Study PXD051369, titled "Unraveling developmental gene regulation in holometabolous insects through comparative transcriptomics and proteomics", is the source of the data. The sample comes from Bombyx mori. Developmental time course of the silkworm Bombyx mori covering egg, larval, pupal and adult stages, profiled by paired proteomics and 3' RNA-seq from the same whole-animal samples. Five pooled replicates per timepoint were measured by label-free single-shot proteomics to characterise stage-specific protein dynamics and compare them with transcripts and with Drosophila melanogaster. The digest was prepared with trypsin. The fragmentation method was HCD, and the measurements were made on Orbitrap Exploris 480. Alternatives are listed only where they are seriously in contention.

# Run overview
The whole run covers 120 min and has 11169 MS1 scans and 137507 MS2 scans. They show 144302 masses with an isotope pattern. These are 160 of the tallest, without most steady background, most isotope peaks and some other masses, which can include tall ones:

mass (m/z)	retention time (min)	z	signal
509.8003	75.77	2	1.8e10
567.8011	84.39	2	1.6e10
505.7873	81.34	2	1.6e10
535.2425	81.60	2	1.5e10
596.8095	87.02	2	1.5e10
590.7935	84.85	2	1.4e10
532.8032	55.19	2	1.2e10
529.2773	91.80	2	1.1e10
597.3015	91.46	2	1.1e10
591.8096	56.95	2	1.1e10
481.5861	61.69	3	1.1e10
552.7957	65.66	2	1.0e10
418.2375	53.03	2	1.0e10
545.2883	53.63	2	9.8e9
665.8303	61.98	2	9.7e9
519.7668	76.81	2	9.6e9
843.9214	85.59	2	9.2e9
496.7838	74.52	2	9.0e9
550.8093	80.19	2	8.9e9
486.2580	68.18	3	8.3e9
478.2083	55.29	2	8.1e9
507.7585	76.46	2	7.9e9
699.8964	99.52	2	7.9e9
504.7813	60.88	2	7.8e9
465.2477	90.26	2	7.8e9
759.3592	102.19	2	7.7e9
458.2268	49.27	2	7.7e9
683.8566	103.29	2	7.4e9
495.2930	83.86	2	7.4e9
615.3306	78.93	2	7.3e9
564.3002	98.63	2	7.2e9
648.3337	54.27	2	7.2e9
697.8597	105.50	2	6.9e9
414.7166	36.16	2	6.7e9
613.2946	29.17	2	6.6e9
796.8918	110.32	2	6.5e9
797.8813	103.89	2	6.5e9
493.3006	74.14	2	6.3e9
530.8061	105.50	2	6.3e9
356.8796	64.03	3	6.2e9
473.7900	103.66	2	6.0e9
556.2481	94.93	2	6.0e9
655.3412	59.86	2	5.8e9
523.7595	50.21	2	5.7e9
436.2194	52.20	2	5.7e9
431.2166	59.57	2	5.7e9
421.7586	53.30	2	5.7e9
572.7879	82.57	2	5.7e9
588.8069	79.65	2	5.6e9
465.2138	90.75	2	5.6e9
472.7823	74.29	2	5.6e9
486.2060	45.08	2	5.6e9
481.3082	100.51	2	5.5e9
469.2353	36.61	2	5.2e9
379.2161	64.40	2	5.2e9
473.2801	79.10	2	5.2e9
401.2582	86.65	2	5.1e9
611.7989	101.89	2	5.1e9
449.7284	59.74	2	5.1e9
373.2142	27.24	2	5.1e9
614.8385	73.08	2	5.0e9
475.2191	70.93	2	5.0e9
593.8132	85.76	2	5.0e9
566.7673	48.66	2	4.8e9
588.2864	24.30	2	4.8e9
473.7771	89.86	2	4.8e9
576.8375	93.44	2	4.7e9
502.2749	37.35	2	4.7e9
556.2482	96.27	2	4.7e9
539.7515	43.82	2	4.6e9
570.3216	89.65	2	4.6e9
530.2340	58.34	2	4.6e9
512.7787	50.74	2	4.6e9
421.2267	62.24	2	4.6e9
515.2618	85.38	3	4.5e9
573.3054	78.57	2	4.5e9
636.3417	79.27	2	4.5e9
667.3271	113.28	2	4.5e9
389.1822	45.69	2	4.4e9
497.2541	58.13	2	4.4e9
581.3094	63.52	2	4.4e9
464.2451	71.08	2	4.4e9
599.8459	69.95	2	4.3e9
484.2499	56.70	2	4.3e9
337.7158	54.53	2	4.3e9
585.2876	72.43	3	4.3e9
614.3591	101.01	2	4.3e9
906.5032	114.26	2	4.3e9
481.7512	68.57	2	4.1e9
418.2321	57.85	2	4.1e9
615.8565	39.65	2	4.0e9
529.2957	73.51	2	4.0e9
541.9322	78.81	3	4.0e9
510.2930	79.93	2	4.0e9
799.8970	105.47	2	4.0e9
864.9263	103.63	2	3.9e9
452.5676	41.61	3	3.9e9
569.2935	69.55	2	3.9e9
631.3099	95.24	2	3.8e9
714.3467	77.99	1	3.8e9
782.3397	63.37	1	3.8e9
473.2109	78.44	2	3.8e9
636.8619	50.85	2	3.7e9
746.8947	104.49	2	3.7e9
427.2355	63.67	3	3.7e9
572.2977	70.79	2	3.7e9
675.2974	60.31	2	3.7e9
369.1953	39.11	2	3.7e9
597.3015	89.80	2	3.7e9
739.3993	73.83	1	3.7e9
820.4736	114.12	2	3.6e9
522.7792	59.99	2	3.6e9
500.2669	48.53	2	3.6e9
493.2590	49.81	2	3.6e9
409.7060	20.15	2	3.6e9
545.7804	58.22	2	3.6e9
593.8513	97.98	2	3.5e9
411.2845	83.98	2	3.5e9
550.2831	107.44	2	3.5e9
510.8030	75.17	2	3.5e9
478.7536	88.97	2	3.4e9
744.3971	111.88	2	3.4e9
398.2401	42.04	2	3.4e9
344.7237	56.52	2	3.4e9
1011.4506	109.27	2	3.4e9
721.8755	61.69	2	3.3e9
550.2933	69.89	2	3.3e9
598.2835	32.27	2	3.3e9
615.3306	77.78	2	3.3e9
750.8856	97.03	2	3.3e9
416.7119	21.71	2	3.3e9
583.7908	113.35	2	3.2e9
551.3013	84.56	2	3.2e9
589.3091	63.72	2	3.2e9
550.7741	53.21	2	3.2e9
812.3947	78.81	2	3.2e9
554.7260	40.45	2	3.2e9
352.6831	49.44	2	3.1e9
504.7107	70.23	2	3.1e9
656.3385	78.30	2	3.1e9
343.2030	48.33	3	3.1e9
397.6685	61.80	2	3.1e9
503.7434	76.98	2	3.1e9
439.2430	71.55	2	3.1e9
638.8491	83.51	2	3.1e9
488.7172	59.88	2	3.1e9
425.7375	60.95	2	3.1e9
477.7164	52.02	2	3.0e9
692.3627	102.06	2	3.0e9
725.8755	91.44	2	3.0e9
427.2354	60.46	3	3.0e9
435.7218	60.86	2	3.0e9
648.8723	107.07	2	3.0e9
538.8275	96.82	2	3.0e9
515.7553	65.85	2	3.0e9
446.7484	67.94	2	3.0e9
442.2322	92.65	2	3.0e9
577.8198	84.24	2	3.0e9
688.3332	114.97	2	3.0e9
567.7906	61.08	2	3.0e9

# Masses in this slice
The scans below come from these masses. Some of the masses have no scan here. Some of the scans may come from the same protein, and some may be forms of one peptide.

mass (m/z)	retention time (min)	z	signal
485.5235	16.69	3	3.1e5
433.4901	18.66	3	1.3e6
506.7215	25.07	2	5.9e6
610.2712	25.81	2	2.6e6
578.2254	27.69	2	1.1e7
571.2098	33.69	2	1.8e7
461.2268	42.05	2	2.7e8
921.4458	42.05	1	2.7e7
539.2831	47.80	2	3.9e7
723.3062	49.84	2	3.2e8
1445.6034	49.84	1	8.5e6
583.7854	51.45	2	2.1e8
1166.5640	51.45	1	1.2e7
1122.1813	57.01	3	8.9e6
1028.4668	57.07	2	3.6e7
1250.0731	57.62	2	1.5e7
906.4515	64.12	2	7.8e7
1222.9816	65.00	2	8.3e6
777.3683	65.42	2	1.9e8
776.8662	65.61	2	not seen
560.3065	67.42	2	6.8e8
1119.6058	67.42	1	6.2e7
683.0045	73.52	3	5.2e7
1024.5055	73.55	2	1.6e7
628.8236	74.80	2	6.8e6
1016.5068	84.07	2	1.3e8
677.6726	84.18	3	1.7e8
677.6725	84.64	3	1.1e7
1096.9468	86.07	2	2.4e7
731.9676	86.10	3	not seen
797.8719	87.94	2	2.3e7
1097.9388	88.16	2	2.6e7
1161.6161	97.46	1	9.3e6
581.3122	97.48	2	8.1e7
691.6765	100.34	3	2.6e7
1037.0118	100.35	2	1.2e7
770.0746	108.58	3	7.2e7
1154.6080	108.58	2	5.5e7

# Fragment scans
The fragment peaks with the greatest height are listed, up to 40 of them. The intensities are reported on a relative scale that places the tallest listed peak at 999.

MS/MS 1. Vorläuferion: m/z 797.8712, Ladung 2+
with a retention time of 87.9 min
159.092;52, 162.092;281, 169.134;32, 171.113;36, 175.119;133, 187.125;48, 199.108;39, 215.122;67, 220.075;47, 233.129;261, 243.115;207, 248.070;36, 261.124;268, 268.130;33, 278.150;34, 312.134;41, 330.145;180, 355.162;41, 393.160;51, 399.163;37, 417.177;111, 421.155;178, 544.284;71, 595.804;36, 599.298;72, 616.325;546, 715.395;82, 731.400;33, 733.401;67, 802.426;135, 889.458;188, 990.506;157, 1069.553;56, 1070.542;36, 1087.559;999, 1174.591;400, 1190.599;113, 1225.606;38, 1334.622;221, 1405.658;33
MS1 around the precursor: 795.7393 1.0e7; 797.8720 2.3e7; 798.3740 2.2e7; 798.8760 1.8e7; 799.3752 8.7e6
Leading candidate: (+42.01)-FAC(+57.02)SPTSSVPC(+57.02)AIR
Est. probability: 0.85
Other candidates: n/a
Fragment matches: 162.092 (a1), 171.113 (internal PT-CO), 175.119 (y1), 199.108 (internal PT), 220.075 (internal C(+57.02)S-CO), 233.129 (a2), 243.115 (b2-H2O), 248.070 (internal C(+57.02)S), 261.124 (b2), 393.160 (a3), 421.155 (b3), 544.284 (y10++), 599.298 (y5-NH3), 616.325 (y5), 715.395 (y6), 802.426 (y7), 889.458 (y8), 990.506 (y9), 1069.553 (y10-H2O), 1070.542 (y10-NH3), 1087.559 (y10), 1174.591 (y11), 1334.622 (y12), 1405.658 (y13)

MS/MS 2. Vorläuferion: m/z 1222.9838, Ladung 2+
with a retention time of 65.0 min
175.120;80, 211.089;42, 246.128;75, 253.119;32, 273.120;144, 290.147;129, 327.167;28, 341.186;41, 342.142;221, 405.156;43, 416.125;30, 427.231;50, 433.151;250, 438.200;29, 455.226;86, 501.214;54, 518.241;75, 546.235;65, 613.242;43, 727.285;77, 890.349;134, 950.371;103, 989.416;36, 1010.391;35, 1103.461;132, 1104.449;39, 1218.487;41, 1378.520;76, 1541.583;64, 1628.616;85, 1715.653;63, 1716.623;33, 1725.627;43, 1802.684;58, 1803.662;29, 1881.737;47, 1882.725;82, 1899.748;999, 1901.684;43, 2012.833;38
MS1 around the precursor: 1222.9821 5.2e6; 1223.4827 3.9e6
Leading candidate: SGQC(+57.02)IPSSSYC(+57.02)DNVYNC(+57.02)YDR
Est. probability: 0.99
Other candidates: n/a
Fragment matches: 175.120 (y1), 273.120 (b3), 290.147 (y2), 405.156 (a4), 416.125 (b4-NH3), 433.151 (b4), 518.241 (a5), 546.235 (b5), 613.242 (y4), 727.285 (y5), 890.349 (y6), 950.371 (y15++), 989.416 (y7), 1103.461 (y8), 1218.487 (y9), 1378.520 (y10), 1541.583 (y11), 1628.616 (y12), 1715.653 (y13), 1802.684 (y14), 1881.737 (y15-H2O), 1882.725 (y15-H2O iso1), 1899.748 (y15), 2012.833 (y16)

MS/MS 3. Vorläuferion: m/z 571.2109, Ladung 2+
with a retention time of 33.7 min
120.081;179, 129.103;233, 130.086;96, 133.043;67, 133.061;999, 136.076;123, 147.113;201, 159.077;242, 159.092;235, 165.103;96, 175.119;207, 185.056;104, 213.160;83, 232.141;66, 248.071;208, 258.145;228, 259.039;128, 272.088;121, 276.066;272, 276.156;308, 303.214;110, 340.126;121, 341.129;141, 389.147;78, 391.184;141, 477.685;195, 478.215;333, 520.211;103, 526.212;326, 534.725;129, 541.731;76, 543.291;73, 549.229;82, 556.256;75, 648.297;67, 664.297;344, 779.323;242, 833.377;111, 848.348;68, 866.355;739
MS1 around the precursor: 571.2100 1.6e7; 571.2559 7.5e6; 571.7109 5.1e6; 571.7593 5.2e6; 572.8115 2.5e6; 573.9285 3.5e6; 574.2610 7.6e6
Leading candidate: DC(+57.02)SDWSDEK
Est. probability: 0.99
Other candidates: n/a
Fragment matches: 129.103 (y1-H2O), 130.086 (y1-NH3), 133.043 (C(cam) immonium), 147.113 (y1), 159.092 (W immonium), 248.071 (a2), 258.145 (y2-H2O), 276.066 (b2), 276.156 (y2), 389.147 (internal SDW), 391.184 (y3), 478.215 (y4), 664.297 (y5), 779.323 (y6), 848.348 (y7-H2O), 866.355 (y7)

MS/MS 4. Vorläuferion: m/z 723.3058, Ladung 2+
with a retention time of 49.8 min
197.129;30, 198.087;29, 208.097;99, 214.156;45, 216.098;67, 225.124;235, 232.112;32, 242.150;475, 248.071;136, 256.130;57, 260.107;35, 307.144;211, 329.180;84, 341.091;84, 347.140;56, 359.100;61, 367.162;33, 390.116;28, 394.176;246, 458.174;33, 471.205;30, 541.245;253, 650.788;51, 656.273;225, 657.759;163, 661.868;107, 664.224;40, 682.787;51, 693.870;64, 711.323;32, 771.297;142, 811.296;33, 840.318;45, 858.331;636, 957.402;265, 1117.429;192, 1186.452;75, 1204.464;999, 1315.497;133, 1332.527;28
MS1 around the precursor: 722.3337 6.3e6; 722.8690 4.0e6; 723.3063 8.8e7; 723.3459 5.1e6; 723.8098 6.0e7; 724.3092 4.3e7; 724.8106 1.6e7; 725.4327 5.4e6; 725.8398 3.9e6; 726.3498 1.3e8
Leading candidate: IQSC(+57.02)VSDDFSC(+57.02)K
Est. probability: 0.99
Other candidates: n/a
Fragment matches: 198.087 (internal QS-H2O), 214.156 (a2), 216.098 (internal QS), 225.124 (b2-NH3), 232.112 (internal C(+57.02)V-CO), 242.150 (b2), 248.071 (internal SC(+57.02)), 260.107 (internal C(+57.02)V), 307.144 (y2), 329.180 (b3), 347.140 (internal SC(+57.02)V), 394.176 (y3), 471.205 (b4-H2O), 541.245 (y4), 656.273 (y5), 657.759 (y11-H2O++), 771.297 (y6), 840.318 (y7-H2O), 858.331 (y7), 957.402 (y8), 1117.429 (y9), 1186.452 (y10-H2O), 1204.464 (y10), 1315.497 (y11-NH3), 1332.527 (y11)

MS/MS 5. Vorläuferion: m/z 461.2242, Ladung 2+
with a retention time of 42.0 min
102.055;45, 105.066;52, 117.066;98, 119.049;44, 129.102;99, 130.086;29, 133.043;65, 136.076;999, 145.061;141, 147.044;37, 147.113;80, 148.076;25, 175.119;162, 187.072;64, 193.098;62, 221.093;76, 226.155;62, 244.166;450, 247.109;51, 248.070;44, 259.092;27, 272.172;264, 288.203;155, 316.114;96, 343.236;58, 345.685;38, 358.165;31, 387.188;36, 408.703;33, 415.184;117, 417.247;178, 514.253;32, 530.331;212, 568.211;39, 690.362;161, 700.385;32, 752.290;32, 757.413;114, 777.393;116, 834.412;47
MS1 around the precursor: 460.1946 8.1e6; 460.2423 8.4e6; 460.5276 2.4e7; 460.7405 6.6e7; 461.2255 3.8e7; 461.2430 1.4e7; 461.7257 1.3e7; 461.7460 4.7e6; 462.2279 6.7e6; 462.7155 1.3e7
Leading candidate: SGSC(+57.02)IELR
Est. probability: 0.90
Other candidates: n/a
Fragment matches: 102.055 (E immonium), 117.066 (a2), 133.043 (C(cam) immonium), 145.061 (b2), 175.119 (y1), 288.203 (y2), 345.685 (y5++), 408.703 (y7-H2O++), 417.247 (y3), 530.331 (y4), 690.362 (y5), 777.393 (y6), 834.412 (y7)

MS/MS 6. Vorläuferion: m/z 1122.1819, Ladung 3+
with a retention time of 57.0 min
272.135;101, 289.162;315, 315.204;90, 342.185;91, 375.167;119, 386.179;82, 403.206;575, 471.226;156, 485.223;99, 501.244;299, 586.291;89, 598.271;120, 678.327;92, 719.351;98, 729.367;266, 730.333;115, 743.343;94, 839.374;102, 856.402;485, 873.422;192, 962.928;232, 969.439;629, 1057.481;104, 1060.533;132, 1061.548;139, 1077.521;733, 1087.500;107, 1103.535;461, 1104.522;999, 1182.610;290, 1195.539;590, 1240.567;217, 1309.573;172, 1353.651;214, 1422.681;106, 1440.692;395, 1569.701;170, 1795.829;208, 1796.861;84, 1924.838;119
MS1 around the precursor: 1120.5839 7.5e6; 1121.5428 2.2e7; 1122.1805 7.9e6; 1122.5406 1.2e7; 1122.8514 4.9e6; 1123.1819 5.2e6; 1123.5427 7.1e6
Leading candidate: RPPYSQPGNQDISPGGGSPYNPEPENQPDNR
Est. probability: 0.90
Other candidates: n/a
Fragment matches: 272.135 (y2-NH3), 289.162 (y2), 375.167 (internal PYN), 386.179 (y3-H2O), 485.223 (y8++), 501.244 (y4), 598.271 (y10++), 729.367 (b6), 743.343 (y6), 962.928 (y18++), 969.439 (y8), 1195.539 (y10), 1240.567 (b11), 1309.573 (y11), 1353.651 (b12), 1422.681 (b13-H2O), 1440.692 (b13), 1569.701 (y13), 1795.829 (b18), 1924.838 (y18)

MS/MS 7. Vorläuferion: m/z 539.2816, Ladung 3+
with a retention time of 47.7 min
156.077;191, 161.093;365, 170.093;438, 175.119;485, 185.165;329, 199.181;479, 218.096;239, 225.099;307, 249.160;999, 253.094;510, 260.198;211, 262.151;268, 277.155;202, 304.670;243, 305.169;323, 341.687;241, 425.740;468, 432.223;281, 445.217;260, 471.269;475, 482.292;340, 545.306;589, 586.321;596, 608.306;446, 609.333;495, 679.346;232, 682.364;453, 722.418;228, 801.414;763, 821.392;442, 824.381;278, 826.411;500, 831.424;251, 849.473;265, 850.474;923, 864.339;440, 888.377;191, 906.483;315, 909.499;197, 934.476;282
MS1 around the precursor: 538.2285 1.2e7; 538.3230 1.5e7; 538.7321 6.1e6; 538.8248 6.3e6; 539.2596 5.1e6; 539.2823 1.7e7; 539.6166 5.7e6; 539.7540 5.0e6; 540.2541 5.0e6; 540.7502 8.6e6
Leading candidate: RSSNYVNLHIEGAR
Est. probability: 0.99
Other candidates: n/a
Fragment matches: 175.119 (y1), 341.687 (y6++), 432.223 (y4), 445.217 (b4), 545.306 (y5), 586.321 (y10++), 682.364 (y6), 821.392 (b7), 906.483 (a8), 909.499 (y8), 934.476 (b8)

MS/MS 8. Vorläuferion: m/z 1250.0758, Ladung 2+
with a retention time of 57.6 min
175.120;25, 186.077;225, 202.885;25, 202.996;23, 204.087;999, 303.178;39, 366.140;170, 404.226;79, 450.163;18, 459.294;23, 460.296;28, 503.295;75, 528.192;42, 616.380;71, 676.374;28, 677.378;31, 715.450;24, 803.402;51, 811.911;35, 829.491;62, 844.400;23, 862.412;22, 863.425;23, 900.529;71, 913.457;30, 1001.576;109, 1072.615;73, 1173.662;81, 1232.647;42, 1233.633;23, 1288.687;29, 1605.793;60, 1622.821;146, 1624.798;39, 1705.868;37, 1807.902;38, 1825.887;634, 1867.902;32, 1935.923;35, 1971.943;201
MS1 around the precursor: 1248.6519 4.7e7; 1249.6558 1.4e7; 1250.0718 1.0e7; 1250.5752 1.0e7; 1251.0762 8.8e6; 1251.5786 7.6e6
Leading candidate: YGN(+876.32)DTATANVIVTGAR
Est. probability: 0.90
Other candidates: n/a
Fragment matches: 175.120 (y1), 186.077 (oxonium HexNAc-H2O), 204.087 (oxonium HexNAc), 303.178 (y3), 366.140 (oxonium HexHexNAc), 404.226 (y4), 450.163 (b4), 503.295 (y5), 528.192 (oxonium Hex2HexNAc), 616.380 (y6), 715.450 (y7), 811.911 (Y0++), 829.491 (y8), 900.529 (y9), 913.457 (Y1++), 1001.576 (y10), 1072.615 (y11), 1173.662 (y12), 1288.687 (y13), 1622.821 (Y0), 1825.887 (Y1), 1971.943 (Y1+Fuc)

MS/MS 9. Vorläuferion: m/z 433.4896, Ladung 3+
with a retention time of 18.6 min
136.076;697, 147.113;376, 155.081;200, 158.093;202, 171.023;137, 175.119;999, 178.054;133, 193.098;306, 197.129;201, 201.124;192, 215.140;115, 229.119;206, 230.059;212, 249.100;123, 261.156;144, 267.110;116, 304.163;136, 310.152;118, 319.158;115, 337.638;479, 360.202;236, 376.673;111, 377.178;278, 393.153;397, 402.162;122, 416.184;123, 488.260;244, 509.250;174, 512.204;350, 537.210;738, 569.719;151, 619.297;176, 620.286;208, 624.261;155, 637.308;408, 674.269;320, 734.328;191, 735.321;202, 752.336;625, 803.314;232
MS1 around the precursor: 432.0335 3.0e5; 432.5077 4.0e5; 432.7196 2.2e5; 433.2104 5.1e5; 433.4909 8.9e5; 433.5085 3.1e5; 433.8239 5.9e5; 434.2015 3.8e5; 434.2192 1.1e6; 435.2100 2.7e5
Leading candidate: C(+57.02)DGYEHC(+57.02)SDR
Est. probability: 0.99
Other candidates: n/a
Fragment matches: 136.076 (Y immonium), 158.093 (y1-NH3), 175.119 (y1), 249.100 (internal EH-H2O), 267.110 (internal EH), 337.638 (y5++), 377.178 (y3), 393.153 (y6-H2O++), 402.162 (y6++), 512.204 (y8++), 537.210 (y4), 569.719 (y9++), 674.269 (y5), 803.314 (y6)

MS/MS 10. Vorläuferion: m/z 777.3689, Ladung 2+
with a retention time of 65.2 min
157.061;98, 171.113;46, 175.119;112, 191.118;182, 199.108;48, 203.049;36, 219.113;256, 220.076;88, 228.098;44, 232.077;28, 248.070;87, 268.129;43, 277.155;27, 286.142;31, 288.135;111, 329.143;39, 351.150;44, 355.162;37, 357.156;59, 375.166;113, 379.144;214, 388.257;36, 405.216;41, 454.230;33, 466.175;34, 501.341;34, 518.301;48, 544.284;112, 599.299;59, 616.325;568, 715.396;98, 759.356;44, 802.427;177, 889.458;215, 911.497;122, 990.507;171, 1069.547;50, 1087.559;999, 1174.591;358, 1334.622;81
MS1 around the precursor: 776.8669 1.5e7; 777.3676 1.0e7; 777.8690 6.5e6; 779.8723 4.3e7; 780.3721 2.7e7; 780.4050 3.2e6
Leading candidate: FAC(+57.02)SPTSSVPC(+57.02)AIR with an M+1 precursor
Est. probability: 0.99
Other candidates: n/a
Fragment matches: 171.113 (internal PT-CO), 175.119 (y1), 191.118 (a2), 199.108 (internal PT), 219.113 (b2), 220.076 (internal C(+57.02)S-CO), 232.077 (internal AC(+57.02)), 248.070 (internal C(+57.02)S), 268.129 (internal SPT-H2O), 286.142 (internal SPT), 351.150 (a3), 379.144 (b3), 466.175 (b4), 544.284 (y10++), 599.299 (y5-NH3), 616.325 (y5), 715.396 (y6), 802.427 (y7), 889.458 (y8), 990.507 (y9), 1069.547 (y10-H2O), 1087.559 (y10), 1174.591 (y11), 1334.622 (y12)

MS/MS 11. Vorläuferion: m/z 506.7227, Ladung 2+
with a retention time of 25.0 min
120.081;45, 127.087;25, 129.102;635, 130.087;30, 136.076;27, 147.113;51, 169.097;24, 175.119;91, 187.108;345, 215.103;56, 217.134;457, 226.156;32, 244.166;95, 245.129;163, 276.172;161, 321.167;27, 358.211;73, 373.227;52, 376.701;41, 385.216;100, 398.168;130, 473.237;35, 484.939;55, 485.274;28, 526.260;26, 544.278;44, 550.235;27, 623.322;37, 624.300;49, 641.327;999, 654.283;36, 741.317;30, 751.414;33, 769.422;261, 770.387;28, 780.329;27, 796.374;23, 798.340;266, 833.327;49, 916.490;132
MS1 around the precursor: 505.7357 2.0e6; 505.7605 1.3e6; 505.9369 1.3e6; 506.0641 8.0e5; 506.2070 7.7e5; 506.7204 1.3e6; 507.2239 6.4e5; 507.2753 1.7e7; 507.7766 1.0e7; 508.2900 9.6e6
Leading candidate: DVGSSNYDR
Est. probability: 0.99
Other candidates: n/a
Fragment matches: 136.076 (Y immonium), 175.119 (y1), 187.108 (a2), 215.103 (b2), 654.283 (y5), 741.317 (y6), 780.329 (y7-H2O), 798.340 (y7)
Further peaks fit a co-eluting peptide: PFKPADNPK, 2+, precursor 507.28. Ions: 147.113 (y1), 244.166 (y2), 245.129 (b2), 358.211 (y3), 373.227 (b3), 473.237 (y4), 641.327 (y6), 769.422 (y7), 770.387 (b7), 916.490 (y8)

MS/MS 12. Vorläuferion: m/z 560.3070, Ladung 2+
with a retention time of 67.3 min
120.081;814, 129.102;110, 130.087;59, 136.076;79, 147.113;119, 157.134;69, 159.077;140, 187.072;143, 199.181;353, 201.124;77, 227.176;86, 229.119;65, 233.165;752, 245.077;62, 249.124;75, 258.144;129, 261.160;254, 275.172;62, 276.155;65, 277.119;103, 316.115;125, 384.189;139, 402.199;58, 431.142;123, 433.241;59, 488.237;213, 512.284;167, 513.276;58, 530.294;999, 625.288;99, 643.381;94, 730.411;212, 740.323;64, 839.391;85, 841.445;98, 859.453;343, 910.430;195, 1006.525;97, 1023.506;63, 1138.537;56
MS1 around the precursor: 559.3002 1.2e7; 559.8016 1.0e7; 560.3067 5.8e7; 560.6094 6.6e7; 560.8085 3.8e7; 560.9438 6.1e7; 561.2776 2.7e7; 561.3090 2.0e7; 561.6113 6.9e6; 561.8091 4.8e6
Leading candidate: LFESLPGTQK
Est. probability: 0.99
Other candidates: n/a
Fragment matches: 120.081 (F immonium), 129.102 (y1-H2O), 130.087 (y1-NH3), 147.113 (y1), 159.077 (internal GT), 201.124 (internal SL), 233.165 (a2), 249.124 (internal FE-CO), 258.144 (y2-NH3), 261.160 (b2), 275.172 (y2), 277.119 (internal FE), 384.189 (internal PGTQ), 433.241 (y4), 512.284 (y5-H2O), 530.294 (y5), 643.381 (y6), 730.411 (y7), 841.445 (y8-H2O), 859.453 (y8), 1006.525 (y9)
Further peaks fit a co-eluting peptide: LLDAEDIAVDHPDEK, 3+, precursor 560.61. Ions: 227.176 (b2), 276.155 (y2), 488.237 (y4), 740.323 (y6), 839.391 (y7), 910.430 (y8), 1023.506 (y9), 1138.537 (y10)

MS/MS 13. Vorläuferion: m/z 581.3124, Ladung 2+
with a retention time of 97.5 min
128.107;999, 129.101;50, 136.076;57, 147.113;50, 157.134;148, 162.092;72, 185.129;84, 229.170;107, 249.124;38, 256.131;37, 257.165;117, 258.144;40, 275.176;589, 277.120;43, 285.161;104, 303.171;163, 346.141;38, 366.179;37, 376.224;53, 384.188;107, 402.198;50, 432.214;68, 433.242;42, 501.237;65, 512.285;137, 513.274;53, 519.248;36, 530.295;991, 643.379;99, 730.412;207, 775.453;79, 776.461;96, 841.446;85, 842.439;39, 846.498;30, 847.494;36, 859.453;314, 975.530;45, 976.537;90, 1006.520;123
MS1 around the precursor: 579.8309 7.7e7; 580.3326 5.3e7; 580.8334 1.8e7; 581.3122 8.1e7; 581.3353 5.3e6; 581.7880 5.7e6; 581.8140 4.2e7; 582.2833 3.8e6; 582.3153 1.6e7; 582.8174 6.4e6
Compared with scan 12, this peptide measures about 42.01 Da heavier. Shared peaks include that scan's y1, y4, y5, y6, y7, y8 and y9. Moved by the same mass: scan 12's b2 to 303.171.
Leading candidate: (+42.01)-LFESLPGTQK
Est. probability: 0.85
Other candidates: n/a
Fragment matches: 128.107 (a1), 129.101 (y1-H2O), 147.113 (y1), 249.124 (internal FE-CO), 256.131 (internal PGT), 258.144 (y2-NH3), 277.120 (internal FE), 285.161 (b2-H2O), 303.171 (b2), 376.224 (y3), 384.188 (internal PGTQ), 432.214 (b3), 433.242 (y4), 501.237 (b4-H2O), 512.285 (y5-H2O), 519.248 (b4), 530.295 (y5), 643.379 (y6), 730.412 (y7), 841.446 (y8-H2O), 859.453 (y8), 1006.520 (y9)

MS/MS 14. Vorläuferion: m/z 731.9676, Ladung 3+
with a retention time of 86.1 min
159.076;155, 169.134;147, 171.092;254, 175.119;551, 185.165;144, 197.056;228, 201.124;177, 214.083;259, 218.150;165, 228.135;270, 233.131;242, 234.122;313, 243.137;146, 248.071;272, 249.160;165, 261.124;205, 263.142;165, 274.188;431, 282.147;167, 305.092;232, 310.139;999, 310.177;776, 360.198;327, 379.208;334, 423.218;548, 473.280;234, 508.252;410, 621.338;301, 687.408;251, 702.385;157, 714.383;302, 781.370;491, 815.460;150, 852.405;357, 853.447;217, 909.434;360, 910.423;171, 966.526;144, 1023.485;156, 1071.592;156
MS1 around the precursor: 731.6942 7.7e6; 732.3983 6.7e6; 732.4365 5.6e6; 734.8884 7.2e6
Leading candidate: SC(+57.02)GIDDFTC(+57.02)NNGAC(+57.02)IEGFR with an M+1 precursor
Est. probability: 0.98
Other candidates: n/a
Fragment matches: 175.119 (y1), 248.071 (b2), 305.092 (b3), 379.208 (y3), 508.252 (y4), 621.338 (y5), 781.370 (y6), 852.405 (y7), 909.434 (y8)

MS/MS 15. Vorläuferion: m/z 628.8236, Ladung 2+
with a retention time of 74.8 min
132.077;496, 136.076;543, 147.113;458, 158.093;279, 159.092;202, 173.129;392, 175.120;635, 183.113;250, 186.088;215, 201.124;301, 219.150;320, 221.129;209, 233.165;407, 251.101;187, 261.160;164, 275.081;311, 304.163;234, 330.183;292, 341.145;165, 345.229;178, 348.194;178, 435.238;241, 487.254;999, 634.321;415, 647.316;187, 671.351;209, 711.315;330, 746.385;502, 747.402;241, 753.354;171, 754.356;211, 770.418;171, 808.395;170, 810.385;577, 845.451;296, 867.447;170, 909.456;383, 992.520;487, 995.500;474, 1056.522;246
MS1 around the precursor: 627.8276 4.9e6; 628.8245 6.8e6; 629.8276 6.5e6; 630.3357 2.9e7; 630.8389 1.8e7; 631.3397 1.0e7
Leading candidate: VTFVVM(+15.99)EPYR
Est. probability: 0.99
Other candidates: n/a
Fragment matches: 136.076 (Y immonium), 158.093 (y1-NH3), 173.129 (a2), 175.120 (y1), 183.113 (b2-H2O), 201.124 (b2), 330.183 (b3-H2O), 348.194 (b3), 435.238 (y3), 647.316 (y5-CH4SO), 711.315 (y5), 746.385 (y6-CH4SO), 810.385 (y6), 845.451 (y7-CH4SO), 909.456 (y7), 992.520 (y8-CH4SO), 1056.522 (y8)

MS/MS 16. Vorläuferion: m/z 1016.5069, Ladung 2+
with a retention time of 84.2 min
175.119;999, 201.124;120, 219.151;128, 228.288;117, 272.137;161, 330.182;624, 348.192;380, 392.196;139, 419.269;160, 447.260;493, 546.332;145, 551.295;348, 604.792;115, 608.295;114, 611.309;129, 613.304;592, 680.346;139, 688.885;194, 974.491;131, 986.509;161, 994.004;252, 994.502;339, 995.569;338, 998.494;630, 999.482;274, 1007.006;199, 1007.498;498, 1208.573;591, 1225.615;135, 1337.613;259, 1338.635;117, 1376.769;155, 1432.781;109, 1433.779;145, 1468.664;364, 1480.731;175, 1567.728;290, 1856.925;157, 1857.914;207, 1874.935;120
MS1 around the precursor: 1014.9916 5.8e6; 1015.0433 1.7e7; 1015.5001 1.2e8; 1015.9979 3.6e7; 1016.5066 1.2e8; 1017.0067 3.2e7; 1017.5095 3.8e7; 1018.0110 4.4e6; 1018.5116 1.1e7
Leading candidate: VTFVVMEPYREEYVNR with an M+1 precursor
Est. probability: 0.99
Other candidates: n/a
Fragment matches: 175.119 (y1), 201.124 (b2), 272.137 (y2-NH3), 330.182 (b3-H2O), 348.192 (b3), 419.269 (a4), 447.260 (b4), 546.332 (b5), 551.295 (y4), 604.792 (y9-NH3++), 613.304 (y9++), 680.346 (y5), 1007.006 (precursor-H2O++), 1007.498 (precursor-NH3++), 1208.573 (y9-NH3), 1225.615 (y9), 1337.613 (y10-NH3), 1468.664 (y11-NH3), 1480.731 (b12), 1567.728 (y12-NH3), 1856.925 (b15), 1857.914 (b15 iso1)

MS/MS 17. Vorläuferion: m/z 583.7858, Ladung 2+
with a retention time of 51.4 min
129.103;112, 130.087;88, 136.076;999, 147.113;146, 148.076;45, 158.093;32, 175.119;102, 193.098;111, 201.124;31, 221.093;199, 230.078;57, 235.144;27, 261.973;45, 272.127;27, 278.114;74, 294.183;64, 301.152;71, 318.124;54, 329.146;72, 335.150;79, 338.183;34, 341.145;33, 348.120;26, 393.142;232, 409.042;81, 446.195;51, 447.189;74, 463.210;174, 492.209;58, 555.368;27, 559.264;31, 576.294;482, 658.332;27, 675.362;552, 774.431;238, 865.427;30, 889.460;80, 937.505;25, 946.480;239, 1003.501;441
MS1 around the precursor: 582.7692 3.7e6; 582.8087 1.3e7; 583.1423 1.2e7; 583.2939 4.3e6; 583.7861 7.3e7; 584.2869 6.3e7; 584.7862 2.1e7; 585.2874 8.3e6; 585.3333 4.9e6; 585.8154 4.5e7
Leading candidate: YGGDVVLQC(+57.02)R
Est. probability: 0.99
Other candidates: n/a
Fragment matches: 136.076 (Y immonium), 158.093 (y1-NH3), 175.119 (y1), 193.098 (a2), 221.093 (b2), 230.078 (internal GGD), 272.127 (internal GDV), 278.114 (b3), 318.124 (y2-NH3), 329.146 (internal GGDV), 335.150 (y2), 338.183 (y5++), 393.142 (b4), 463.210 (y3), 492.209 (b5), 559.264 (y4-NH3), 576.294 (y4), 658.332 (y5-NH3), 675.362 (y5), 774.431 (y6), 889.460 (y7), 946.480 (y8), 1003.501 (y9)

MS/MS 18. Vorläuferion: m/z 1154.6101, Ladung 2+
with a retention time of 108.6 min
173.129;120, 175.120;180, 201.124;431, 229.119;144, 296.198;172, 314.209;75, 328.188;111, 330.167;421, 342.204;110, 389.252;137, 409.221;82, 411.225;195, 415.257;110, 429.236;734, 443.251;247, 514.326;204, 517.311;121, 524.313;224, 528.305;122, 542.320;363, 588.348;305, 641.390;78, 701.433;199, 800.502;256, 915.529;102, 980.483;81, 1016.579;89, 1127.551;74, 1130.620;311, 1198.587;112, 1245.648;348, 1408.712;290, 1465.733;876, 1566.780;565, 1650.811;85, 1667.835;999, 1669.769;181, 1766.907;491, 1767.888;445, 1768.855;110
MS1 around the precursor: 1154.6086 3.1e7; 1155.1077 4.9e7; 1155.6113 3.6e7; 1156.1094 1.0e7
Leading candidate: VTLDIVTTGYDNTDVIAQTLR
Est. probability: 0.99
Other candidates: n/a
Fragment matches: 173.129 (a2), 175.120 (y1), 201.124 (b2), 229.119 (internal LD), 296.198 (b3-H2O), 314.209 (b3), 328.188 (internal DIV), 330.167 (internal TLD), 342.204 (internal LDI), 389.252 (y3), 411.225 (b4-H2O), 415.257 (internal IVTT), 429.236 (b4), 443.251 (internal TLDI), 514.326 (a5), 517.311 (y4), 524.313 (b5-H2O), 542.320 (b5), 588.348 (y5), 641.390 (b6), 701.433 (y6), 800.502 (y7), 915.529 (y8), 1016.579 (y9), 1130.620 (y10), 1245.648 (y11), 1408.712 (y12), 1465.733 (y13), 1566.780 (y14), 1650.811 (y15-NH3), 1667.835 (y15), 1766.907 (y16)

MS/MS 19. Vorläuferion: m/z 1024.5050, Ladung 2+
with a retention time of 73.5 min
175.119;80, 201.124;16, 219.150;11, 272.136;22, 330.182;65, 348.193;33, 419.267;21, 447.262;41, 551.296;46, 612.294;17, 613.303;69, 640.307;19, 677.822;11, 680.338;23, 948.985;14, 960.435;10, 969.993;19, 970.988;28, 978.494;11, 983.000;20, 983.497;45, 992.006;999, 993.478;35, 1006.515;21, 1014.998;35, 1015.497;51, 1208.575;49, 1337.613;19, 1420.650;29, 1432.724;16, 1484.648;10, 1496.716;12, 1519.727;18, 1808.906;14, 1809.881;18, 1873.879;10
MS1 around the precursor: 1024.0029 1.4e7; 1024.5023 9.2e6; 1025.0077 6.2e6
Leading candidate: VTFVVM(+15.99)EPYREEYVNR with an M+1 precursor
Est. probability: 0.99
Other candidates: n/a
Fragment matches: 175.119 (y1), 201.124 (b2), 272.136 (y2-NH3), 330.182 (b3-H2O), 348.193 (b3), 419.267 (a4), 447.262 (b4), 551.296 (y4), 613.303 (y9++), 677.822 (y10++), 680.338 (y5), 992.006 (precursor-CH4SO++), 1014.998 (precursor-H2O++), 1015.497 (precursor-NH3++), 1208.575 (y9-NH3), 1337.613 (y10-NH3), 1432.724 (b12-CH4SO), 1484.648 (y11-NH3), 1496.716 (b12)

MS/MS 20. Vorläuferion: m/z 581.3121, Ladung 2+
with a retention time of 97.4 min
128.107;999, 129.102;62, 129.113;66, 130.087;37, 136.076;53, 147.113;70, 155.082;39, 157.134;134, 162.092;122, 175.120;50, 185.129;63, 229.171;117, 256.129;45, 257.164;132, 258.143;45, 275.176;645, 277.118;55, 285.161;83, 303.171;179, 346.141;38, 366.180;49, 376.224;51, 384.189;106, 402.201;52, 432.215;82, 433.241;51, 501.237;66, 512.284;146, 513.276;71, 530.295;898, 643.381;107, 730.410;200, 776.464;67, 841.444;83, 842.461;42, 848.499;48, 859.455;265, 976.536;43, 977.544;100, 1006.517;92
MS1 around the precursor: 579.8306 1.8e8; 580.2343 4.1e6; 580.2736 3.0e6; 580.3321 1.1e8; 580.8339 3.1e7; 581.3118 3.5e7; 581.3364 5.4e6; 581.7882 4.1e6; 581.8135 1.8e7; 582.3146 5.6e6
The same precursor as scan 13 and at about the same time. Recurring here: scan 13's y1, y3, y4, y5, y6, y7, y8 and y9.
Leading candidate: (+42.01)-LFESLPGTQK
Est. probability: 0.85
Other candidates: n/a
Fragment matches: 128.107 (a1), 129.102 (y1-H2O), 130.087 (y1-NH3), 147.113 (y1), 155.082 (internal PG), 256.129 (internal PGT), 258.143 (y2-NH3), 275.176 (y2), 277.118 (internal FE), 285.161 (b2-H2O), 303.171 (b2), 376.224 (y3), 384.189 (internal PGTQ), 432.215 (b3), 433.241 (y4), 501.237 (b4-H2O), 512.284 (y5-H2O), 530.295 (y5), 643.381 (y6), 730.410 (y7), 841.444 (y8-H2O), 859.455 (y8), 1006.517 (y9)

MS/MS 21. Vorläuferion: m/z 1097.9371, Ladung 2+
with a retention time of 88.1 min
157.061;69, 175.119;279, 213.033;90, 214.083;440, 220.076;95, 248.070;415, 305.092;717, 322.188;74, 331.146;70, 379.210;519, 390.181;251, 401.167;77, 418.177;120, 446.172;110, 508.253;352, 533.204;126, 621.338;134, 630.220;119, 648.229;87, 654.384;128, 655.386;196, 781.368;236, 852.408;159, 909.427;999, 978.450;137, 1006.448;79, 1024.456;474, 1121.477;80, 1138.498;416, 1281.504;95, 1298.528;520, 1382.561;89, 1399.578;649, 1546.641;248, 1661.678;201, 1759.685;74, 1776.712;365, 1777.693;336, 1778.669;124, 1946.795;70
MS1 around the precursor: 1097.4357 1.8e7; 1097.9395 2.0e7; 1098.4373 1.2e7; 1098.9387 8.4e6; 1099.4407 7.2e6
Leading candidate: SC(+57.02)GIDDFTC(+57.02)NN(+0.98)GAC(+57.02)IEGFR with an M+1 precursor
Est. probability: 0.90
Other candidates: n/a
Fragment matches: 175.119 (y1), 220.076 (a2), 248.070 (b2), 305.092 (b3), 322.188 (y2), 331.146 (internal C(+57.02)GI), 379.210 (y3), 390.181 (a4), 401.167 (internal GIDD), 418.177 (b4), 446.172 (internal C(+57.02)GID), 508.253 (y4), 533.204 (b5), 621.338 (y5), 630.220 (b6-H2O), 648.229 (b6), 781.368 (y6), 852.408 (y7), 909.427 (y8), 1006.448 (y9-H2O), 1024.456 (y9), 1121.477 (y10-NH3), 1138.498 (y10), 1281.504 (y11-NH3), 1298.528 (y11), 1382.561 (y12-NH3), 1399.578 (y12), 1546.641 (y13), 1661.678 (y14), 1759.685 (y15-NH3), 1776.712 (y15), 1946.795 (y17)

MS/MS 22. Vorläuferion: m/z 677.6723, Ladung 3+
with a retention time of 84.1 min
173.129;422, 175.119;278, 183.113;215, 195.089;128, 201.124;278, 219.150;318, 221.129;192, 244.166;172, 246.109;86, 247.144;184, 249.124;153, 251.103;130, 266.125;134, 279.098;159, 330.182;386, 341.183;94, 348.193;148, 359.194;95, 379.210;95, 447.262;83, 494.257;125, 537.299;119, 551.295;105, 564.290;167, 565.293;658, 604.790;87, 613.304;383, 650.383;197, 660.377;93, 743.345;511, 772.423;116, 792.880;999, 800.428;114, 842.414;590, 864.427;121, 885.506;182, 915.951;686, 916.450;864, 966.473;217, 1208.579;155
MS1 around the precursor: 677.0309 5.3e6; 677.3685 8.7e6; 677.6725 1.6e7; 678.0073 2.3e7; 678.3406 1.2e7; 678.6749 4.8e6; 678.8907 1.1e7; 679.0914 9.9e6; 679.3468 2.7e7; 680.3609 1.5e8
Compared with scan 15, this peptide measures about 774.36 Da heavier. Shared peaks include that scan's b2, b3 and y1.
Leading candidate: VTFVVMEPYREEYVNR
Est. probability: 0.99
Other candidates: n/a
Fragment matches: 173.129 (a2), 175.119 (y1), 183.113 (b2-H2O), 201.124 (b2), 219.150 (internal FV-CO), 221.129 (internal TF-CO), 247.144 (internal FV), 249.124 (internal TF), 330.182 (b3-H2O), 348.193 (b3), 447.262 (b4), 551.295 (y4), 604.790 (y9-NH3++), 613.304 (y9++), 743.345 (y11++), 792.880 (y12++), 842.414 (y13++), 915.951 (y14++), 916.450 (y14++ iso1), 966.473 (y15++), 1208.579 (y9-NH3)

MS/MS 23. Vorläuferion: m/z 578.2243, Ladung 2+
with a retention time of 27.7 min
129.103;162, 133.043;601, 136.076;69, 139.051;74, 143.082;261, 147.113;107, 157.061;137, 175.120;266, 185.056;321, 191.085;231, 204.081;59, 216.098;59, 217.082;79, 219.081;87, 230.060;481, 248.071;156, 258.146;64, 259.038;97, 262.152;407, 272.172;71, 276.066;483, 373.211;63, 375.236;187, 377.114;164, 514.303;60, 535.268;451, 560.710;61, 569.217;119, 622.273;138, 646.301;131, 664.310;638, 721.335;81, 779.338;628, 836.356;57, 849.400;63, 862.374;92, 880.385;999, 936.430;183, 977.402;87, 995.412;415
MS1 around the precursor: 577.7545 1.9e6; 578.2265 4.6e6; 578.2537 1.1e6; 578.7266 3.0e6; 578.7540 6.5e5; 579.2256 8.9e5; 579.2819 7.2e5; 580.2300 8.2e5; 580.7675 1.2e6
Leading candidate: C(+57.02)DTDEC(+57.02)ISR
Est. probability: 0.99
Other candidates: n/a
Fragment matches: 133.043 (a1), 175.120 (y1), 217.082 (internal DT), 248.071 (a2), 262.152 (y2), 276.066 (b2), 375.236 (y3), 377.114 (b3), 535.268 (y4), 569.217 (precursor-H2O++), 646.301 (y5-H2O), 664.310 (y5), 779.338 (y6), 862.374 (y7-H2O), 880.385 (y7), 977.402 (y8-H2O), 995.412 (y8)
Further peaks fit a co-eluting peptide: SMSGAVSDSDAK, 2+, precursor 577.75. Ions: 147.113 (y1), 219.081 (b2), 622.273 (y6), 721.335 (y7), 849.400 (y9), 936.430 (y10)

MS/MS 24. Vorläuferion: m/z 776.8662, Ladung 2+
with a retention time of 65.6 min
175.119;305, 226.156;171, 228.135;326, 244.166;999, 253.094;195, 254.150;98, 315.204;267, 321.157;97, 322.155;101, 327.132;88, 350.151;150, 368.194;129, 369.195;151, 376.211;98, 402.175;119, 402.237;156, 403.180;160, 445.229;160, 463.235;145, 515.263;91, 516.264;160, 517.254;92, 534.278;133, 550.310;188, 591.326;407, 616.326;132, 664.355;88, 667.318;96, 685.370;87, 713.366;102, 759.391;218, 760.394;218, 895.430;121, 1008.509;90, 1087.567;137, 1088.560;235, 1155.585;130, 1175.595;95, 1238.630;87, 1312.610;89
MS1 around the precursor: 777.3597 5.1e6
Compared with scan 1, this peptide measures about 42.01 Da lighter. Shared peaks include that scan's y1, y5 and y10.
Leading candidate: FAC(+57.02)SPTSSVPC(+57.02)AIR
Est. probability: 0.75
Other candidates: n/a
Fragment matches: 175.119 (y1), 445.229 (y8++), 616.326 (y5), 1087.567 (y10)
Further peaks fit a co-eluting peptide: DHM(+15.99)FLLDSGGQYR, 2+, precursor 777.85. Ions: 253.094 (b2), 667.318 (y6), 895.430 (y8), 1008.509 (y9), 1155.585 (y10)

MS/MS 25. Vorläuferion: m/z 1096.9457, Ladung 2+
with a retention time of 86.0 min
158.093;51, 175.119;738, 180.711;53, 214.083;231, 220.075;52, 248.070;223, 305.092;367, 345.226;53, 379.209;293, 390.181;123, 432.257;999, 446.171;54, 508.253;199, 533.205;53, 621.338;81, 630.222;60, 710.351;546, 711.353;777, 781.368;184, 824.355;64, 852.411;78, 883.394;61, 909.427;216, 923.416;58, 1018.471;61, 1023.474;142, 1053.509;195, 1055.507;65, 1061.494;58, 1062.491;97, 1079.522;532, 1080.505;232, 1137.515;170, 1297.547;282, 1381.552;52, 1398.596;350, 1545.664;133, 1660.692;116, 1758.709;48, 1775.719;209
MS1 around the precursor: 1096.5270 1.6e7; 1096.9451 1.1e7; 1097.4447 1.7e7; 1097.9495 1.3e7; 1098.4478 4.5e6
Leading candidate: SC(+57.02)GIDDFTC(+57.02)NNGAC(+57.02)IEGFR
Est. probability: 0.99
Other candidates: n/a
Fragment matches: 158.093 (y1-NH3), 175.119 (y1), 220.075 (a2), 248.070 (b2), 305.092 (b3), 379.209 (y3), 446.171 (internal C(+57.02)GID), 508.253 (y4), 533.205 (b5), 621.338 (y5), 630.222 (b6-H2O), 781.368 (y6), 852.411 (y7), 909.427 (y8), 1023.474 (y9), 1137.515 (y10), 1297.547 (y11), 1398.596 (y12), 1545.664 (y13), 1660.692 (y14), 1775.719 (y15)

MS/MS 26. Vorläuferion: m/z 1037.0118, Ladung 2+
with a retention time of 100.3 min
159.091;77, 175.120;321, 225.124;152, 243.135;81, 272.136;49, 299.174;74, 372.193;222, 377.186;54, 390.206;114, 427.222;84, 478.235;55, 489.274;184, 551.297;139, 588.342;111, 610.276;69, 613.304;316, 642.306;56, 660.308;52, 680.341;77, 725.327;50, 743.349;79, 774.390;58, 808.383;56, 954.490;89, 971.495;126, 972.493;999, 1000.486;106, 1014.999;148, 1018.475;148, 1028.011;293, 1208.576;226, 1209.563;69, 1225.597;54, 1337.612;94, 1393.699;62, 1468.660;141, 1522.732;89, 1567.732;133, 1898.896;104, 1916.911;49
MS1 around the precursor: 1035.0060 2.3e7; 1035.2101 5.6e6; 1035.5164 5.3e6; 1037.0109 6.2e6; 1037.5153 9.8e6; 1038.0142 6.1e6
Compared with scan 22, this peptide measures about 42.01 Da heavier. Shared peaks include scan 22's y1, y4, y9++ and y11++. Shifted by that mass: scan 22's b2 to 243.135, b3 to 390.206, b4 to 489.274.
Leading candidate: (+42.01)-VTFVVMEPYREEYVNR
Est. probability: 0.85
Other candidates: n/a
Fragment matches: 175.120 (y1), 225.124 (b2-H2O), 243.135 (b2), 272.136 (y2-NH3), 372.193 (b3-H2O), 377.186 (internal YVN), 390.206 (b3), 489.274 (b4), 551.297 (y4), 588.342 (b5), 613.304 (y9++), 680.341 (y5), 743.349 (y11++), 1028.011 (precursor-H2O++), 1208.576 (y9-NH3), 1225.597 (y9), 1337.612 (y10-NH3), 1393.699 (b11), 1468.660 (y11-NH3), 1522.732 (b12), 1567.732 (y12-NH3), 1898.896 (b15)

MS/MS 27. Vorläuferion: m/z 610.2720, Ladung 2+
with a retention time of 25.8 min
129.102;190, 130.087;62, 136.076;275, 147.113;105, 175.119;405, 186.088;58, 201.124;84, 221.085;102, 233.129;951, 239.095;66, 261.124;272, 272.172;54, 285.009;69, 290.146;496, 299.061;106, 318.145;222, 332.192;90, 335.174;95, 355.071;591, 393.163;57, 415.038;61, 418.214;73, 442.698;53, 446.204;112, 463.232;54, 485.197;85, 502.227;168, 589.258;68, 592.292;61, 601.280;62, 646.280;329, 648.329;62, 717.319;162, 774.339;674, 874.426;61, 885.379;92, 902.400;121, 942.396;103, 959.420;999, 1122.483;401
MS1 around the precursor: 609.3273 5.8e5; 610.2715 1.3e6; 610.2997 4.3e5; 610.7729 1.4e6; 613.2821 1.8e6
Leading candidate: PYGQGAGSPDDR
Est. probability: 0.99
Other candidates: n/a
Fragment matches: 136.076 (Y immonium), 175.119 (y1), 186.088 (internal GQ), 233.129 (a2), 261.124 (b2), 290.146 (y2), 318.145 (b3), 442.698 (y9-H2O++), 446.204 (b4), 485.197 (y4-NH3), 502.227 (y4), 589.258 (y5), 646.280 (y6), 717.319 (y7), 774.339 (y8), 885.379 (y9-NH3), 902.400 (y9), 942.396 (y10-NH3), 959.420 (y10), 1122.483 (y11)

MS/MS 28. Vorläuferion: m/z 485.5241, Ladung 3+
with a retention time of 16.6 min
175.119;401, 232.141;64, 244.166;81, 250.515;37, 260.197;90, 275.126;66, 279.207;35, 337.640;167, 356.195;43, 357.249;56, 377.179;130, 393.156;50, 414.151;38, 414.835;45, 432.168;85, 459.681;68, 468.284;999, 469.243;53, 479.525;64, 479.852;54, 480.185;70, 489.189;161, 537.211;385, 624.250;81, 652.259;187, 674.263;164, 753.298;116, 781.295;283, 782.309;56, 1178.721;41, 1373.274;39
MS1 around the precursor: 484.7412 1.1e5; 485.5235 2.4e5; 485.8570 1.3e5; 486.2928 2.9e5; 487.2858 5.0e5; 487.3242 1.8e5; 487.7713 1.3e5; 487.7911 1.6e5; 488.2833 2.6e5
Relative to scan 9, this peptide measures about 156.10 Da heavier. The peaks in common include scan 9's y1, y3, y4, y5 and y5++.
Leading candidate: RC(+57.02)DGYEHC(+57.02)SDR
Est. probability: 0.99
Other candidates: n/a
Fragment matches: 175.119 (y1), 337.640 (y5++), 377.179 (y3), 393.156 (y6-H2O++), 414.151 (b3-H2O), 432.168 (b3), 459.681 (b7++), 479.525 (precursor-H2O+++), 479.852 (precursor-NH3+++), 480.185 (precursor-NH3+++ iso1), 489.189 (b4), 537.211 (y4), 652.259 (b5), 674.263 (y5), 753.298 (a6), 781.295 (b6)

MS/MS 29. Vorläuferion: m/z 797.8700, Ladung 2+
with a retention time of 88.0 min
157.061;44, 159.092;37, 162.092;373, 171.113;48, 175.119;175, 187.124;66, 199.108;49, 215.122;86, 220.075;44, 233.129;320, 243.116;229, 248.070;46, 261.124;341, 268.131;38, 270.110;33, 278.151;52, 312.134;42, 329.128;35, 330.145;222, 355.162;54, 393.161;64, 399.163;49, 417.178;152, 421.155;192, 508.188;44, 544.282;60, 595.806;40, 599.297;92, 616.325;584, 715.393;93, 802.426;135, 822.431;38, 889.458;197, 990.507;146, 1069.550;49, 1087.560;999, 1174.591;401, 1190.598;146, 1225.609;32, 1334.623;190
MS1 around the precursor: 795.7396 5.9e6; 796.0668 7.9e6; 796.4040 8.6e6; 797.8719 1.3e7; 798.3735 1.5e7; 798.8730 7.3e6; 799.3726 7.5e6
The same precursor as scan 1 and at about the same time. Recurring here: that scan's y6, y7, y8, y9, y10, y10++, y11 and y12.
Leading candidate: (+42.01)-FAC(+57.02)SPTSSVPC(+57.02)AIR
Est. probability: 0.85
Other candidates: n/a
Fragment matches: 162.092 (a1), 171.113 (internal PT-CO), 175.119 (y1), 199.108 (internal PT), 220.075 (internal C(+57.02)S-CO), 233.129 (a2), 243.116 (b2-H2O), 248.070 (internal C(+57.02)S), 261.124 (b2), 329.128 (internal PC(+57.02)A), 393.161 (a3), 421.155 (b3), 508.188 (b4), 544.282 (y10++), 599.297 (y5-NH3), 616.325 (y5), 715.393 (y6), 802.426 (y7), 889.458 (y8), 990.507 (y9), 1069.550 (y10-H2O), 1087.560 (y10), 1174.591 (y11), 1334.623 (y12)

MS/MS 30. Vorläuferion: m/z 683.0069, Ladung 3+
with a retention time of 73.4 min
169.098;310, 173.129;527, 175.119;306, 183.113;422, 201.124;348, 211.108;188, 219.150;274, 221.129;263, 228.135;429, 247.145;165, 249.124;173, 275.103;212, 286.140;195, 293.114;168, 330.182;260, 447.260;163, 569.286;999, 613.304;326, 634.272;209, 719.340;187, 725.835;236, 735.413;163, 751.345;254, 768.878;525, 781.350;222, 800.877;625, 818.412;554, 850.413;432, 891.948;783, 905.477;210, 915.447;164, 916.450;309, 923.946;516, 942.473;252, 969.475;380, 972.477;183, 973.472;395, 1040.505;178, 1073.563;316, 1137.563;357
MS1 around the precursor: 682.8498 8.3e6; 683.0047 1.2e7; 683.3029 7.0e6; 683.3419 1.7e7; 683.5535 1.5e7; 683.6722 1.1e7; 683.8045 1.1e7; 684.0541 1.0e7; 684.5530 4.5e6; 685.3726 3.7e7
Compared with scan 22, this peptide measures about 16.00 Da heavier. The peaks in common include scan 22's b2, b4, y1 and y9++. Moved by the same mass, divided by the ion's charge: scan 22's y11++ to 751.345, y12++ to 800.877, y13++ to 850.413, y14++ to 923.946.
Leading candidate: VTFVVM(+15.99)EPYREEYVNR
Est. probability: 0.90
Other candidates: n/a
Fragment matches: 173.129 (a2), 175.119 (y1), 183.113 (b2-H2O), 201.124 (b2), 330.182 (b3-H2O), 447.260 (b4), 613.304 (y9++), 719.340 (y11-CH4SO++), 751.345 (y11++), 768.878 (y12-CH4SO++), 800.877 (y12++), 818.412 (y13-CH4SO++), 850.413 (y13++), 891.948 (y14-CH4SO++), 923.946 (y14++)

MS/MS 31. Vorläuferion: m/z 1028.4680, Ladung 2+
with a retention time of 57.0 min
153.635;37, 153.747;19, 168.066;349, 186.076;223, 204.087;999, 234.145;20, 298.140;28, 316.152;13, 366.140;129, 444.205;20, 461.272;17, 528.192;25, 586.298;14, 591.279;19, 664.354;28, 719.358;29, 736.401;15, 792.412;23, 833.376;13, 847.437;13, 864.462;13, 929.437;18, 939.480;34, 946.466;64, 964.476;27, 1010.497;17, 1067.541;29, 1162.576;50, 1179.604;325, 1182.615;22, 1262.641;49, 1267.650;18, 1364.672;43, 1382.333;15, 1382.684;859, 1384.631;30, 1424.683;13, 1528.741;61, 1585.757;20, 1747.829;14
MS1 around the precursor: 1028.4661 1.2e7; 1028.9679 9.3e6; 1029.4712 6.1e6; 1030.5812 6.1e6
Leading candidate: DSIQFQN(+876.32)LSK
Est. probability: 0.90
Other candidates: n/a
Fragment matches: 168.066 (oxonium HexNAc-2H2O), 186.076 (oxonium HexNAc-H2O), 204.087 (oxonium HexNAc), 234.145 (y2), 298.140 (b3-H2O), 316.152 (b3), 366.140 (oxonium HexHexNAc), 461.272 (y4), 528.192 (oxonium Hex2HexNAc), 591.279 (b5), 736.401 (y6), 833.376 (b7), 847.437 (y7-NH3), 864.462 (y7), 929.437 (b8-NH3), 946.466 (b8), 1179.604 (Y0), 1382.684 (Y1), 1528.741 (Y1+Fuc), 1585.757 (Y2), 1747.829 (Y3)

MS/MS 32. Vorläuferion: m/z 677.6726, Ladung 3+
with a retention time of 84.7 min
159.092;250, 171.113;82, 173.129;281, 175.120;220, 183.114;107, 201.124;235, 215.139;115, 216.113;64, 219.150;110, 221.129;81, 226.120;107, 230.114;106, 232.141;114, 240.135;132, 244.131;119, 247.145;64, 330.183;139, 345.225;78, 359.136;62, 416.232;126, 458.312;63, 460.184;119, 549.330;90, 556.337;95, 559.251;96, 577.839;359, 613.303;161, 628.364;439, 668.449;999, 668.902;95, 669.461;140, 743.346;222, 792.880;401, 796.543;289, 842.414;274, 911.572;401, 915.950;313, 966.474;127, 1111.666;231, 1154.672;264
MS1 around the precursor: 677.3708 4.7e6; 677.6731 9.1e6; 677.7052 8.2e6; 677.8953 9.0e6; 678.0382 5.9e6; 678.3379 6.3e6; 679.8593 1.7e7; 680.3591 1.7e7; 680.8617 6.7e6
The same precursor as scan 22. Shared peaks include scan 22's b2, y1, y9++, y11++, y12++, y13++, y14++ and y15++.
Leading candidate: VTFVVMEPYREEYVNR
Est. probability: 0.90
Other candidates: n/a
Fragment matches: 173.129 (a2), 175.120 (y1), 183.114 (b2-H2O), 201.124 (b2), 330.183 (b3-H2O), 613.303 (y9++), 743.346 (y11++), 792.880 (y12++), 842.414 (y13++), 915.950 (y14++), 966.474 (y15++)

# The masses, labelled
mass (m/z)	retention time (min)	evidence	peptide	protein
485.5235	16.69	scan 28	RC(+57.02)DGYEHC(+57.02)SDR	Hemolin (A0A8R2R804)
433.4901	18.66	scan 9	C(+57.02)DGYEHC(+57.02)SDR	Hemolin (A0A8R2R804)
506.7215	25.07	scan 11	DVGSSNYDR	Hemolin (A0A8R2R804)
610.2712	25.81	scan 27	PYGQGAGSPDDR	Hemolin (A0A8R2R804)
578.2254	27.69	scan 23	C(+57.02)DTDEC(+57.02)ISR	Hemolin (A0A8R2R804)
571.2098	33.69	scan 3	DC(+57.02)SDWSDEK	Hemolin (A0A8R2R804)
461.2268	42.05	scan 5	SGSC(+57.02)IELR	Hemolin (A0A8R2R804)
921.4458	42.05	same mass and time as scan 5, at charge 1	SGSC(+57.02)IELR	Hemolin (A0A8R2R804)
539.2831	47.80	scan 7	RSSNYVNLHIEGAR	a variant or close relative of Hemolin (A0A8R2R804)
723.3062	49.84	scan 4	IQSC(+57.02)VSDDFSC(+57.02)K	Hemolin (A0A8R2R804)
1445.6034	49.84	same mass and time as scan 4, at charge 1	IQSC(+57.02)VSDDFSC(+57.02)K	Hemolin (A0A8R2R804)
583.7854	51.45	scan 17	YGGDVVLQC(+57.02)R	a variant or close relative of Hemolin (A0A8R2R804)
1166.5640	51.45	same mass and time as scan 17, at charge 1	YGGDVVLQC(+57.02)R	a variant or close relative of Hemolin (A0A8R2R804)
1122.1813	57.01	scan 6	RPPYSQPGNQDISPGGGSPYNPEPENQPDNR	Hemolin (A0A8R2R804)
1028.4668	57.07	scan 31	DSIQFQN(+876.32)LSK	Hemolin (A0A8R2R804)
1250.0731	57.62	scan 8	YGN(+876.32)DTATANVIVTGAR	a variant or close relative of Hemolin (A0A8R2R804)
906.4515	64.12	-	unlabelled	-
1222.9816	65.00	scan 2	SGQC(+57.02)IPSSSYC(+57.02)DNVYNC(+57.02)YDR	Hemolin (A0A8R2R804)
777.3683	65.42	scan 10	FAC(+57.02)SPTSSVPC(+57.02)AIR with an M+1 precursor	Hemolin (A0A8R2R804)
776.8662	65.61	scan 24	FAC(+57.02)SPTSSVPC(+57.02)AIR (uncertain)	Hemolin (A0A8R2R804), if the peptide is right
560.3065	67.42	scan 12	LFESLPGTQK	Hemolin (A0A8R2R804)
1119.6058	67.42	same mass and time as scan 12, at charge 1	LFESLPGTQK	Hemolin (A0A8R2R804)
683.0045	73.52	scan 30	VTFVVM(+15.99)EPYREEYVNR	Hemolin (A0A8R2R804)
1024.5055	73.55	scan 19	VTFVVM(+15.99)EPYREEYVNR with an M+1 precursor	Hemolin (A0A8R2R804)
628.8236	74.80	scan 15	VTFVVM(+15.99)EPYR	Hemolin (A0A8R2R804)
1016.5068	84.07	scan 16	VTFVVMEPYREEYVNR with an M+1 precursor	Hemolin (A0A8R2R804)
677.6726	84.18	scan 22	VTFVVMEPYREEYVNR	Hemolin (A0A8R2R804)
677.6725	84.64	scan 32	VTFVVMEPYREEYVNR	Hemolin (A0A8R2R804)
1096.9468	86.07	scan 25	SC(+57.02)GIDDFTC(+57.02)NNGAC(+57.02)IEGFR	Hemolin (A0A8R2R804)
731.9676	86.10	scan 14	SC(+57.02)GIDDFTC(+57.02)NNGAC(+57.02)IEGFR with an M+1 precursor	Hemolin (A0A8R2R804)
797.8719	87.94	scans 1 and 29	(+42.01)-FAC(+57.02)SPTSSVPC(+57.02)AIR	Hemolin (A0A8R2R804)
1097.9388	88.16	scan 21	SC(+57.02)GIDDFTC(+57.02)NN(+0.98)GAC(+57.02)IEGFR with an M+1 precursor	Hemolin (A0A8R2R804)
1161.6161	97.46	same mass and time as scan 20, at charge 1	(+42.01)-LFESLPGTQK	Hemolin (A0A8R2R804)
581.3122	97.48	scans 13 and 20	(+42.01)-LFESLPGTQK	Hemolin (A0A8R2R804)
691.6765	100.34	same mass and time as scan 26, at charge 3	(+42.01)-VTFVVMEPYREEYVNR	Hemolin (A0A8R2R804)
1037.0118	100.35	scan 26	(+42.01)-VTFVVMEPYREEYVNR	Hemolin (A0A8R2R804)
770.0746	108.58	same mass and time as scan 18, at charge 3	VTLDIVTTGYDNTDVIAQTLR	Hemolin (A0A8R2R804)
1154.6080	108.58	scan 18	VTLDIVTTGYDNTDVIAQTLR	Hemolin (A0A8R2R804)

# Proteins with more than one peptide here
- Scans 1, 2, 3, 4, 5, 6, 7, 8, 9, 10, 11, 12, 13, 14, 15, 16, 17, 18, 19, 20, 21, 22, 23, 25, 26, 27, 28, 29, 30, 31 and 32: 20 peptides of Hemolin (A0A8R2R804) or of its close relatives. Scan 24 may belong here too.